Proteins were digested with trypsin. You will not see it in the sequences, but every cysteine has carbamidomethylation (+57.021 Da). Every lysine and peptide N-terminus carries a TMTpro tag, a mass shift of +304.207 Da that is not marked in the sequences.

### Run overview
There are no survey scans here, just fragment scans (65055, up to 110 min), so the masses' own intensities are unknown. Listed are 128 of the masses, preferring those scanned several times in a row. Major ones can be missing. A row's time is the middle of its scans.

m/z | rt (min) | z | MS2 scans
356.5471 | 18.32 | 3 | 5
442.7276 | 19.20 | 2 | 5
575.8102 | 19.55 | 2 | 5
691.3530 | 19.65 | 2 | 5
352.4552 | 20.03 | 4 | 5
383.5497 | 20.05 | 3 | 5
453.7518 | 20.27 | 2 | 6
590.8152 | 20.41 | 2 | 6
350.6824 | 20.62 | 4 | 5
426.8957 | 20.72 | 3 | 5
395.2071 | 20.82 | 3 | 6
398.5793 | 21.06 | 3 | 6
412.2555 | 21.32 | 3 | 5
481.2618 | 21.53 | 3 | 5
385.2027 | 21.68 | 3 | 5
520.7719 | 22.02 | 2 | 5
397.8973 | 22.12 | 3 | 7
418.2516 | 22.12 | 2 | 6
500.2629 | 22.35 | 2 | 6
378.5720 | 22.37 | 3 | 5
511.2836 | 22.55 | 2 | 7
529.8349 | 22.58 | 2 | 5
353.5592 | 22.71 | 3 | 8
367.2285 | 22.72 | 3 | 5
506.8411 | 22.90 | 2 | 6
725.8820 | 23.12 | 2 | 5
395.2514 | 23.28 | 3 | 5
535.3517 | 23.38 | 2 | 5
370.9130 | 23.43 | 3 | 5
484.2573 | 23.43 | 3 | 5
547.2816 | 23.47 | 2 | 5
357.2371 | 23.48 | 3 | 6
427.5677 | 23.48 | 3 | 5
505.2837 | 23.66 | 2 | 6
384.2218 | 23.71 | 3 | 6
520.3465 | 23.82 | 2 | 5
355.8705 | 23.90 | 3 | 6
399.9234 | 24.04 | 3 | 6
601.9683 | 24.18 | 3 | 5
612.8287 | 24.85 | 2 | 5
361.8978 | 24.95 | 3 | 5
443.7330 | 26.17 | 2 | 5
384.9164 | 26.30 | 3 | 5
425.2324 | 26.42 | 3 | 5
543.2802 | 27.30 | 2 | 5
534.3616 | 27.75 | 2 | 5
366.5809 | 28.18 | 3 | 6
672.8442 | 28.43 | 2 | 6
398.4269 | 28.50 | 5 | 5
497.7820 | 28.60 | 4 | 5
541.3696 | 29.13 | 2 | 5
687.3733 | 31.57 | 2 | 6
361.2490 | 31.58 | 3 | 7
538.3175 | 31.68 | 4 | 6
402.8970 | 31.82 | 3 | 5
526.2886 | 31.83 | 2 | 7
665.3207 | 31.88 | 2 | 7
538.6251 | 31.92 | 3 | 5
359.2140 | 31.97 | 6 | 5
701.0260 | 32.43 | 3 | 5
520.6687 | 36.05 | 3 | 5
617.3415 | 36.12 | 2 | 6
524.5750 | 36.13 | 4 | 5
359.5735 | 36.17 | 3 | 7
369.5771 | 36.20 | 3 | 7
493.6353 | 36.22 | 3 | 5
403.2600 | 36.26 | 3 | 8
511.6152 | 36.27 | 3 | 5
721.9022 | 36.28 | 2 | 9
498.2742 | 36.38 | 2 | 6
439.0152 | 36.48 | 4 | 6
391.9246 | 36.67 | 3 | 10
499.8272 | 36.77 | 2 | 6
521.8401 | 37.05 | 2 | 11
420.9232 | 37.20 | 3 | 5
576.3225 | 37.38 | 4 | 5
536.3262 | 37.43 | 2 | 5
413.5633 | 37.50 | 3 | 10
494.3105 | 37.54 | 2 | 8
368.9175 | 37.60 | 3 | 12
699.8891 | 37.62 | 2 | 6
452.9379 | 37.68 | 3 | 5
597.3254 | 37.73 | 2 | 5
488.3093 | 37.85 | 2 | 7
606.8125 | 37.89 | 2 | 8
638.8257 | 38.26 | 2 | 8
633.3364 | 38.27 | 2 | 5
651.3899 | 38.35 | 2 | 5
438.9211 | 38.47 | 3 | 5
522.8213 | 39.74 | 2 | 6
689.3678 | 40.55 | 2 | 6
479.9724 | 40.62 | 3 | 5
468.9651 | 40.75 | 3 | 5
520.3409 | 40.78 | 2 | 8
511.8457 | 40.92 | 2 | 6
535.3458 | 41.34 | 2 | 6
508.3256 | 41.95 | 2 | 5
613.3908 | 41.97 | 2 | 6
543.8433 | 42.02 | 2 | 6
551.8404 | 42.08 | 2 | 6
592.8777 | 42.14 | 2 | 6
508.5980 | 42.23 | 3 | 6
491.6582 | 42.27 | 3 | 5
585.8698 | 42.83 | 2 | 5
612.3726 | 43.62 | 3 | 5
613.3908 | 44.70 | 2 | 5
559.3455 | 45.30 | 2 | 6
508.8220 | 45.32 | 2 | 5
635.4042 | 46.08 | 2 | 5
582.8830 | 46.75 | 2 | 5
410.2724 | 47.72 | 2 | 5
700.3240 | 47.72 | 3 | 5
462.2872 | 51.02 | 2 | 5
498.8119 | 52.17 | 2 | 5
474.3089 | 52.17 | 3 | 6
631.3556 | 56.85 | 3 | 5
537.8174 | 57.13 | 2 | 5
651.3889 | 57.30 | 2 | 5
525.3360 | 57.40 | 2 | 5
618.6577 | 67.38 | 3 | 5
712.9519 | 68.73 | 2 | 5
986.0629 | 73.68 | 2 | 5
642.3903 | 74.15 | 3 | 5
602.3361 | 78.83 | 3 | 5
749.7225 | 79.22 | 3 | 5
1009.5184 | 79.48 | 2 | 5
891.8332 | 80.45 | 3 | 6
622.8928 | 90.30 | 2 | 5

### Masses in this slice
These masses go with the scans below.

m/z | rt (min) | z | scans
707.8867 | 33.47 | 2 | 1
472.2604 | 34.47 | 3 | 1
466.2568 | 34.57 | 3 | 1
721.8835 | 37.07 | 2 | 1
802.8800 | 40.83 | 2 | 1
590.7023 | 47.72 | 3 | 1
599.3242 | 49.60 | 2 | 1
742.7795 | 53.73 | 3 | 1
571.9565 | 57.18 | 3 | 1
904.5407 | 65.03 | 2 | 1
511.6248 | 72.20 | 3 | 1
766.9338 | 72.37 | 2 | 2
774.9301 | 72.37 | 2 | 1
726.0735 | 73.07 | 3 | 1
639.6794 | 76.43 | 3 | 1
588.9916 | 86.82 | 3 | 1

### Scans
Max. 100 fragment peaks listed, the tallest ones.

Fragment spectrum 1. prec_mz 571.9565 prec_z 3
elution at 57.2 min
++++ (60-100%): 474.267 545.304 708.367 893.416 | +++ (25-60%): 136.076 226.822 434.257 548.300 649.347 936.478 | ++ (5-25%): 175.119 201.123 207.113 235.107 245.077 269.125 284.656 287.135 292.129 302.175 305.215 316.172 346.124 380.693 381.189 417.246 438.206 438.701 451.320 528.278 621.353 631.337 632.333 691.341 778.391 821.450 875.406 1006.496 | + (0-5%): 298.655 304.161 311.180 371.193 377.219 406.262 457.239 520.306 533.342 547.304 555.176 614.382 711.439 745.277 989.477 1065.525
Proposed peptide: ENTEDLYAGIER (99%)
Peak labels: imm(Y) at 136.08; y1 at 175.12; int(YA-CO) at 207.11; int(YA) at 235.11; int(ED) at 245.08; y2-NH3 at 287.14; int(YAG) at 292.13; y2 at 304.16; whole tag at 305.22; int(TED) at 346.12; int(AGIE) at 371.19; a1 at 406.26; y3 at 417.25; b1 at 434.26; y4-NH3 at 457.24; y4 at 474.27; a2 at 520.31; y5-NH3 at 528.28; y5 at 545.30; b2 at 548.30; a3 at 621.35; b3-H2O at 631.34; b3 at 649.35; y6-NH3 at 691.34; y6 at 708.37; b4 at 778.39; y7 at 821.45; b5-H2O at 875.41; b5 at 893.42; y8 at 936.48; b6-NH3 at 989.48; b6 at 1006.50; y9 at 1065.53

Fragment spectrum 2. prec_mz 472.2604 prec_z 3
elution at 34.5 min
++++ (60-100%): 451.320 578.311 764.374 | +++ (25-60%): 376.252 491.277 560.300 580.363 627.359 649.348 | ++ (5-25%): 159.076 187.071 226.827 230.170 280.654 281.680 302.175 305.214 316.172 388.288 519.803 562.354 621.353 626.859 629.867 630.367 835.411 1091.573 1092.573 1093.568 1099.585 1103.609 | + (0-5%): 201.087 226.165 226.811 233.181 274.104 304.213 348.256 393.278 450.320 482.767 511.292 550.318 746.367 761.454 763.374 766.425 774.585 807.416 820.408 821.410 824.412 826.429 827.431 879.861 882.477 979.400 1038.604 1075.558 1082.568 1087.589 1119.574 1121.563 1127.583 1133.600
Proposed peptide: ADSADAEK (99%)
Peak labels: int(SA) at 159.08; int(AD) at 187.07; int(AE) at 201.09; y1 2+ at 226.17; int(DSA) at 274.10; y2-H2O 2+ at 281.68; whole tag at 305.21; a1 at 348.26; b1 at 376.25; y1 at 451.32; b2 at 491.28; a3 at 550.32; b3-H2O at 560.30; y2-H2O at 562.35; b3 at 578.31; y2 at 580.36; a4 at 621.35; b4 at 649.35; b5-H2O at 746.37; b5 at 764.37; y4 at 766.43; a6 at 807.42; b6 at 835.41

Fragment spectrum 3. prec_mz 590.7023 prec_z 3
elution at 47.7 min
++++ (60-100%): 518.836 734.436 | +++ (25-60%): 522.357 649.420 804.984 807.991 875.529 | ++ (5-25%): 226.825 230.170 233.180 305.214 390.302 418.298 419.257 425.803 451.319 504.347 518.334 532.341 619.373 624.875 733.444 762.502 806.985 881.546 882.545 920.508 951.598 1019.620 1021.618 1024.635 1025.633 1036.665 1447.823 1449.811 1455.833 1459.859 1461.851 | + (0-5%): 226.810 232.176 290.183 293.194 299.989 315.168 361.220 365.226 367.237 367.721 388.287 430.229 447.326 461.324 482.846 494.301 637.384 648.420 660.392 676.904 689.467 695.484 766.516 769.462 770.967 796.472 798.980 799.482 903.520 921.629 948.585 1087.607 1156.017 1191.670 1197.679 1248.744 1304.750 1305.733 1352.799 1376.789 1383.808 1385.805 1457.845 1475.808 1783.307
Proposed peptide: IKADPDAK (99%)
Peak labels: whole tag at 305.21; y4 2+ at 367.72; a1 at 390.30; b1 at 418.30; b2 2+ at 425.80; y1 at 451.32; b3 2+ at 461.32; y2-H2O at 504.35; b4 2+ at 518.84; y2 at 522.36; y3-H2O at 619.37; b6 2+ at 624.88; y3 at 637.38; b7 2+ at 660.39; y7 2+ at 676.90; y4 at 734.44; y6 at 920.51; b3 at 921.63; b4 at 1036.67; b6 at 1248.74; y7 at 1352.80

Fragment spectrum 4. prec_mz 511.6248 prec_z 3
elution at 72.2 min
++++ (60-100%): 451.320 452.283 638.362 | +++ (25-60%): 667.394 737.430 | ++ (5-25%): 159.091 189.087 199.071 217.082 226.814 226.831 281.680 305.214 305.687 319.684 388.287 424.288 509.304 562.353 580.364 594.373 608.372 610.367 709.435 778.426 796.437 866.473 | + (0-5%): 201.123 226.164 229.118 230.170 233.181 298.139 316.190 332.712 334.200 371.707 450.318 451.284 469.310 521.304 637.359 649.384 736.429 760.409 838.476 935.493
Proposed peptide: FWVESEK (99%)
Peak labels: imm(W) at 159.09; int(ES-CO) at 189.09; int(ES-H2O) at 199.07; int(VE-CO) at 201.12; int(ES) at 217.08; y1 2+ at 226.16; int(VE) at 229.12; y2-H2O 2+ at 281.68; whole tag at 305.21; y3 2+ at 334.20; a1 at 424.29; y1 at 451.32; b1 at 452.28; y2-H2O at 562.35; y2 at 580.36; a2 at 610.37; b2 at 638.36; y3-H2O at 649.38; y3 at 667.39; a3 at 709.44; b3 at 737.43; y4-H2O at 778.43; y4 at 796.44; a4 at 838.48; b4 at 866.47; b5-H2O at 935.49

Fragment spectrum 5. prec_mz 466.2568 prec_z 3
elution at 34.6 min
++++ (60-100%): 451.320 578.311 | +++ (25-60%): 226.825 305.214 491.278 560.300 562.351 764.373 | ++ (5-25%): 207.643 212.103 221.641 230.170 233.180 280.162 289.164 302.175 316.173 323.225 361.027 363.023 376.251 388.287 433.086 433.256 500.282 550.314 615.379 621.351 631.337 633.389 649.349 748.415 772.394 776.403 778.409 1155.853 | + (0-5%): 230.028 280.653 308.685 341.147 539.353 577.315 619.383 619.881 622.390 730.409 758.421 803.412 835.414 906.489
Compared with scan 2, the neutral mass is about 18.01 Da lighter. Recurring here: that scan's b1, b2, b3, b4, b5, b6 and y1. Moved by the same mass: scan 2's y2 to 562.35, y4 to 748.42.
Proposed peptide: ADSADAE[Dehydrated]K (90%)
Peak labels: whole tag at 305.21; y3-NH3 2+ at 308.69; b1 at 376.25; y1 at 451.32; b2 at 491.28; a3 at 550.31; b3-H2O at 560.30; y2 at 562.35; b3 at 578.31; y3-H2O at 615.38; a4 at 621.35; b4-H2O at 631.34; y3 at 633.39; b4 at 649.35; y4-H2O at 730.41; y4 at 748.42; b5 at 764.37; b6 at 835.41; y6 at 906.49

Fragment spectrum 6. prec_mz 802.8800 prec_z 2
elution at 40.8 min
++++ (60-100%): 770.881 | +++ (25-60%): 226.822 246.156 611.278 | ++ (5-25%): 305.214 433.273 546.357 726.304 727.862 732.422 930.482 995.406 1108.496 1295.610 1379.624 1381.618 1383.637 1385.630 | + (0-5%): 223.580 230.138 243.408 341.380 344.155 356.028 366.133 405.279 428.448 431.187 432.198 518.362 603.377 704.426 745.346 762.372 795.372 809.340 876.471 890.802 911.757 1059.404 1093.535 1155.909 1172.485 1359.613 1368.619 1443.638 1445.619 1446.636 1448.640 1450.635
Proposed peptide: QIGEM[Oxidation]DYSDAR (99%)
Peak labels: y2 at 246.16; whole tag at 305.21; y3-NH3 at 344.16; a1 at 405.28; y4-NH3 at 431.19; b1 at 433.27; a2 at 518.36; b2 at 546.36; b3 at 603.38; y5 at 611.28; a4 at 704.43; y6 at 726.30; b4 at 732.42; precursor-CH4SO 2+ at 770.88; y7-CH4SO at 809.34; b6-CH4SO at 930.48; y9-CH4SO at 995.41; y9 at 1059.40; y10-CH4SO at 1108.50; y10 at 1172.49; b9-CH4SO at 1295.61; b9 at 1359.61

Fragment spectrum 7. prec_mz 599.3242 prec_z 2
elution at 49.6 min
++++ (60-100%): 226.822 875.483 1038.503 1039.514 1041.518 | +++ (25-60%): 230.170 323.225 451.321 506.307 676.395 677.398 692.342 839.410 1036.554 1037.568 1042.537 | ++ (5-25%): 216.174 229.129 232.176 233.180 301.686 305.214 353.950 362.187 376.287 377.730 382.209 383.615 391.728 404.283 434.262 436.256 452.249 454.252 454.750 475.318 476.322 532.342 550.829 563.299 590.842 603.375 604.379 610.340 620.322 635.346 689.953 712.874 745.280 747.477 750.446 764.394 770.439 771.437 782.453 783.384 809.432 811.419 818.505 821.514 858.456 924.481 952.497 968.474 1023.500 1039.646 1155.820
Proposed peptide: EEEFIAR (98%)
Peak labels: y2-NH3 at 229.13; whole tag at 305.21; b1 at 434.26; y4 at 506.31; b2 at 563.30; y5 at 635.35; b3 at 692.34; y6 at 764.39; a4 at 811.42; b4 at 839.41; b5 at 952.50

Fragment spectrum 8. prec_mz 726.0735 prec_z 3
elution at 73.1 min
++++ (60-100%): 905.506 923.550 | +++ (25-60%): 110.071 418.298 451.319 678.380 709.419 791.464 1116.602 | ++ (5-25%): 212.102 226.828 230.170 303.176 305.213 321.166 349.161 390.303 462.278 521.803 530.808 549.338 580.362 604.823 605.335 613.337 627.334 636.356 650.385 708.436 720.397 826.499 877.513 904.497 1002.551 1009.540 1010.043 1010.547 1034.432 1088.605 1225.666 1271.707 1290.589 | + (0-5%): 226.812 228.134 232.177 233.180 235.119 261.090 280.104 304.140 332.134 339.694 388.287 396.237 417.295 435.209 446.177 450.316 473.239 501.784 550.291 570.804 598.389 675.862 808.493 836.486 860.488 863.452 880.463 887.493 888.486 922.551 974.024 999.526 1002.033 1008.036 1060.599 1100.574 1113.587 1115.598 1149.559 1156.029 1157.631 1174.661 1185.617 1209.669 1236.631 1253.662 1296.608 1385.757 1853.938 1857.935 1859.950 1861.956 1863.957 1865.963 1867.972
Proposed peptide: IMEINPNHPVFEK (99%)
Peak labels: imm(H) at 110.07; int(NP) at 212.10; int(IN) at 228.13; int(HP) at 235.12; int(ME) at 261.09; whole tag at 305.21; int(PNH) at 349.16; a1 at 390.30; b1 at 418.30; y1 at 451.32; y5 2+ at 462.28; int(PVFE) at 473.24; y6-H2O 2+ at 521.80; y6 2+ at 530.81; b2 at 549.34; y2 at 580.36; b8 2+ at 627.33; y8 2+ at 636.36; a3 at 650.39; b9 2+ at 675.86; b3 at 678.38; y3-H2O at 709.42; precursor-NH3 3+ at 720.40; b4 at 791.46; y4-H2O at 808.49; y4 at 826.50; b12 2+ at 863.45; a5 at 877.51; b5-H2O at 887.49; b5-NH3 at 888.49; b5 at 905.51; y5 at 923.55; b6 at 1002.55; precursor 2+ at 1088.61; b7 at 1116.60; y7-NH3 at 1157.63; y7 at 1174.66; a8 at 1225.67; b8-NH3 at 1236.63; b8 at 1253.66; y8 at 1271.71; y9 at 1385.76

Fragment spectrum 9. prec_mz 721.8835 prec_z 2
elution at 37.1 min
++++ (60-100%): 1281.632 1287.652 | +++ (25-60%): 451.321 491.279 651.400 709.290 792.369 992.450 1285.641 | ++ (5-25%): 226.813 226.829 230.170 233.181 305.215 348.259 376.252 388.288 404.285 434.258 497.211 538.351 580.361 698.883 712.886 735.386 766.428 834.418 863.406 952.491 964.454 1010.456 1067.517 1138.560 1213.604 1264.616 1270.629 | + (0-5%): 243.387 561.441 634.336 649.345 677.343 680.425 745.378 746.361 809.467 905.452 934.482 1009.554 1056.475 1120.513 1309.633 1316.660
Relative to scan 2, this peptide measures about 27.99 Da heavier. Shared peaks include that scan's b1, b2, y1, y2 and y4. Moved by the same mass: scan 2's b4 to 677.34, b5 to 792.37, b6 to 863.41.
Proposed peptide: ADS[Formyl]ADAEK (85%)
Peak labels: whole tag at 305.22; a1 at 348.26; b1 at 376.25; y1 at 451.32; b2 at 491.28; y2 at 580.36; a4 at 649.35; y3 at 651.40; b4 at 677.34; precursor-H2O 2+ at 712.89; y4 at 766.43; b5 at 792.37; b6 at 863.41; y6-H2O at 934.48; y6 at 952.49; a7 at 964.45; b7 at 992.45; y7 at 1067.52

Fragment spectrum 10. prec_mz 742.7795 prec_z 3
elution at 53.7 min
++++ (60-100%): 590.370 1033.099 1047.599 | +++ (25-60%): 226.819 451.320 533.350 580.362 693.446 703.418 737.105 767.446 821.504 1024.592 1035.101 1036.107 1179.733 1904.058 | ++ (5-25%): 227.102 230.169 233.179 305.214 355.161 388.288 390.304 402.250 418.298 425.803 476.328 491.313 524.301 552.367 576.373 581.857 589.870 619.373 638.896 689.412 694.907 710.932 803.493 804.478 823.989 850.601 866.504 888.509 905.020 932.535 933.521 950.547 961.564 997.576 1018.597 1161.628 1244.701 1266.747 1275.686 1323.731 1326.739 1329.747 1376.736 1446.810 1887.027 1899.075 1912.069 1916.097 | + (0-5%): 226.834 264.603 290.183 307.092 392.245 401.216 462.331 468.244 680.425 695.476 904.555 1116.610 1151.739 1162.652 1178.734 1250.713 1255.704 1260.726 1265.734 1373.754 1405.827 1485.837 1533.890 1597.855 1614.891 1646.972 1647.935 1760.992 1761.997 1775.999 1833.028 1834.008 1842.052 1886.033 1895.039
Proposed peptide: LKTNNPEQLEK (99%)
Peak labels: int(PE) at 227.10; whole tag at 305.21; int(PEQ) at 355.16; a1 at 390.30; y4-H2O 2+ at 402.25; b1 at 418.30; b2 2+ at 425.80; y1 at 451.32; int(PEQL) at 468.24; b3 2+ at 476.33; y6 2+ at 524.30; b4 2+ at 533.35; y2 at 580.36; b5-NH3 2+ at 581.86; b5 2+ at 590.37; b6 2+ at 638.90; y3 at 693.45; b7-NH3 2+ at 694.91; b7 2+ at 703.42; precursor-NH3 3+ at 737.11; b8 2+ at 767.45; y4-H2O at 803.49; y4-NH3 at 804.48; y4 at 821.50; b9 2+ at 823.99; b2 at 850.60; b10 2+ at 888.51; y10 2+ at 905.02; y5-H2O at 932.54; y5-NH3 at 933.52; y5 at 950.55; y6 at 1047.60; a5 at 1151.74; b5 at 1179.73; y8 at 1275.69; y9 at 1376.74; b7 at 1405.83; b8 at 1533.89; b9 at 1646.97; b10 at 1776.00

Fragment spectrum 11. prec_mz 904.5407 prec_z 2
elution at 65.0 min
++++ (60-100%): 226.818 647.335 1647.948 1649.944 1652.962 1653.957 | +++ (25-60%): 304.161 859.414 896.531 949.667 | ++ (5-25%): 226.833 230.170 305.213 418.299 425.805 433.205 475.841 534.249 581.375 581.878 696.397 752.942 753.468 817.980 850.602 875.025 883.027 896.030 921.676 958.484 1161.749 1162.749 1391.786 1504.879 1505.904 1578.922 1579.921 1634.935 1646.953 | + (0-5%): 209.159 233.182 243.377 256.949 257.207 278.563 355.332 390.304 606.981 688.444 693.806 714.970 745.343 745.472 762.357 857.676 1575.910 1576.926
Proposed peptide: LKVPDLTEER (99%)
Peak labels: y2 at 304.16; whole tag at 305.21; a1 at 390.30; b1 at 418.30; y3 at 433.21; y4 at 534.25; b5 2+ at 581.38; y5 at 647.34; b7 2+ at 688.44; y6-NH3 at 745.34; y6 at 762.36; b2 at 850.60; y7 at 859.41; precursor-NH3 2+ at 896.03; precursor-NH3 2+ 13C at 896.53; a3 at 921.68; b3 at 949.67; y8 at 958.48; b5 at 1161.75; b5 13C at 1162.75

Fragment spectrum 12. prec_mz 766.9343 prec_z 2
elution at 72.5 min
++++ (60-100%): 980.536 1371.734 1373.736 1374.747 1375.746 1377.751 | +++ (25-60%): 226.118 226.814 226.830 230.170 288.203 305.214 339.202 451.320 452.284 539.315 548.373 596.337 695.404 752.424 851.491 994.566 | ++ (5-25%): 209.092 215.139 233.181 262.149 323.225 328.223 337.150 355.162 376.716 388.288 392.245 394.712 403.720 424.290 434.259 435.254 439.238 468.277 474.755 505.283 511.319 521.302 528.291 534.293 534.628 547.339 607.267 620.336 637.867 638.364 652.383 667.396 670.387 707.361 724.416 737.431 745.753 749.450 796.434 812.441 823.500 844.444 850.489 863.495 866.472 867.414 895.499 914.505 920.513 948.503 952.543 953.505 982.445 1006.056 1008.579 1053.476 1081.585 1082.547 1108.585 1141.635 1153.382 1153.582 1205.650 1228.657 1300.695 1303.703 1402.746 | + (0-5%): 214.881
The same neutral mass as scan 4, at another charge and at about the same time. Shared peaks include that scan's b1, b2, b3, b4, y1, y3 and y4.
Proposed peptide: FWVESEK (90%)
Peak labels: whole tag at 305.21; a1 at 424.29; y1 at 451.32; b1 at 452.28; b2 at 638.36; y3 at 667.40; b3 at 737.43; y4 at 796.43; b4 at 866.47; y5 at 895.50; b5 at 953.51; y6 at 1081.59; b6 at 1082.55

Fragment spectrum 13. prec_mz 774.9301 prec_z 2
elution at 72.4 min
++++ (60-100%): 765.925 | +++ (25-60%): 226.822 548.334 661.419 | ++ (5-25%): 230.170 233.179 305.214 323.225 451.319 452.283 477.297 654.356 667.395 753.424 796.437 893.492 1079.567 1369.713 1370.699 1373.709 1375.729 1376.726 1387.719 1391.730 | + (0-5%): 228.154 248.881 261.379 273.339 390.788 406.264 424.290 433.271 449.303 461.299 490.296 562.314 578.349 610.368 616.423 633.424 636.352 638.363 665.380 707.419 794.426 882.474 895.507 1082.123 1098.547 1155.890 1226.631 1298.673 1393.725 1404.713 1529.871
Compared with scan 12, the neutral mass is about 15.99 Da heavier. The peaks in common include scan 12's b1, y1, y3, y4 and y5. Shifted by that mass: scan 12's b2 to 654.36, b3 to 753.42, b4 to 882.47, b6 to 1098.55.
Proposed peptide: FW[Oxidation]VESEK (90%)
Peak labels: whole tag at 305.21; a1 at 424.29; y1 at 451.32; b1 at 452.28; b2-H2O at 636.35; b2 at 654.36; y3 at 667.40; b3 at 753.42; precursor-H2O 2+ at 765.93; y4 at 796.44; b4 at 882.47; y5 at 895.51; y6-H2O at 1079.57; b6 at 1098.55

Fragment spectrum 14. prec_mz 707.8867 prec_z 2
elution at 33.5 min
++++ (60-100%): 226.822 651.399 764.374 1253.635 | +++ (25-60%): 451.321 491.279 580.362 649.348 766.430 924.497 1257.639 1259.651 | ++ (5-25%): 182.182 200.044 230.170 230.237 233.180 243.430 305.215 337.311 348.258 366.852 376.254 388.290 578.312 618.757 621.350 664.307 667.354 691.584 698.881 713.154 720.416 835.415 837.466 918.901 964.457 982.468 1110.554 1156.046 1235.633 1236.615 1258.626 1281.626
Same neutral mass as scan 2, in a different charge state. Recurring here: scan 2's b2, b3, b4, b5, b6, y1, y2 and y4.
Proposed peptide: ADSADAEK (99%)
Peak labels: whole tag at 305.22; a1 at 348.26; b1 at 376.25; y1 at 451.32; b2 at 491.28; b3 at 578.31; y2 at 580.36; a4 at 621.35; b4 at 649.35; y3 at 651.40; precursor-H2O 2+ at 698.88; b5 at 764.37; y4 at 766.43; b6 at 835.42; y5 at 837.47; y6 at 924.50; b7 at 964.46

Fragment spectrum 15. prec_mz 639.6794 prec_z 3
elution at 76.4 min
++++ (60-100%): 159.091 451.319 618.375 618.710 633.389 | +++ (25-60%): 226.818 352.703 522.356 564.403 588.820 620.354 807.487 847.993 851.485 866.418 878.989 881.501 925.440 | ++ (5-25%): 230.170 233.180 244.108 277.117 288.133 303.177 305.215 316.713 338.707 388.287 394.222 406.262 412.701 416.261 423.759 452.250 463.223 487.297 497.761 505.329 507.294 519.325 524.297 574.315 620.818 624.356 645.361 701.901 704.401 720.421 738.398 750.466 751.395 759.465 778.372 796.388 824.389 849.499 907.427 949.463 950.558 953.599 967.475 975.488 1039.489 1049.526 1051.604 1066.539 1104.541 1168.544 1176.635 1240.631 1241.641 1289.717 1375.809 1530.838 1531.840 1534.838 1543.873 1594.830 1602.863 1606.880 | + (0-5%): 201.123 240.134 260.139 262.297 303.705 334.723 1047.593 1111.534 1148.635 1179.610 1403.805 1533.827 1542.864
Proposed peptide: TVDMDTVLNHALAGR (99%)
Peak labels: y3 at 303.18; whole tag at 305.22; b1 at 406.26; y4 at 416.26; y5 at 487.30; b2 at 505.33; b3 at 620.35; y6 at 624.36; y7 at 738.40; b4 at 751.40; y8 at 851.49; b5 at 866.42; b6-H2O at 949.46; y9 at 950.56; b6 at 967.48; y10 at 1051.60; b7 at 1066.54; b8 at 1179.61

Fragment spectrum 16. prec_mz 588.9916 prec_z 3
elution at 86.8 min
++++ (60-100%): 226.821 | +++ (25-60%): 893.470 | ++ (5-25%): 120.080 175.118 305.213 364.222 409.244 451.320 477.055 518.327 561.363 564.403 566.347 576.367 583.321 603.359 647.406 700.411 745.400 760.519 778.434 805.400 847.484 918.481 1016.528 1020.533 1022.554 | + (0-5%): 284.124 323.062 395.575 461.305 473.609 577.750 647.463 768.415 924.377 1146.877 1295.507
Proposed peptide: AAADDGLFPPIFAR (90%)
Peak labels: imm(F) at 120.08; y1 at 175.12; whole tag at 305.21; b3 at 518.33; precursor-NH3 3+ at 583.32; y5 at 603.36; y6 at 700.41; b6 at 805.40; y7 at 847.48; b7 at 918.48

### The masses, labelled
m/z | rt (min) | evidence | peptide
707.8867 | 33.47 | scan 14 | ADSADAEK
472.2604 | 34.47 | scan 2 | ADSADAEK
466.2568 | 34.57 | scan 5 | ADSADAE[Dehydrated]K
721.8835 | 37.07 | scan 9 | ADS[Formyl]ADAEK
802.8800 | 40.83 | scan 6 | QIGEM[Oxidation]DYSDAR
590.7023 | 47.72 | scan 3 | IKADPDAK
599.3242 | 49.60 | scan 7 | EEEFIAR
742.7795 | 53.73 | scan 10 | LKTNNPEQLEK
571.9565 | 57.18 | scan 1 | ENTEDLYAGIER
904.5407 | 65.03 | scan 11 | LKVPDLTEER
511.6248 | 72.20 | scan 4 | FWVESEK
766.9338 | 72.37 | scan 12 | FWVESEK
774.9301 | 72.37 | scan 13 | FW[Oxidation]VESEK
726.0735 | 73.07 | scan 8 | IMEINPNHPVFEK
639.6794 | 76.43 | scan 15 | TVDMDTVLNHALAGR
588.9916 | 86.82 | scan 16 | AAADDGLFPPIFAR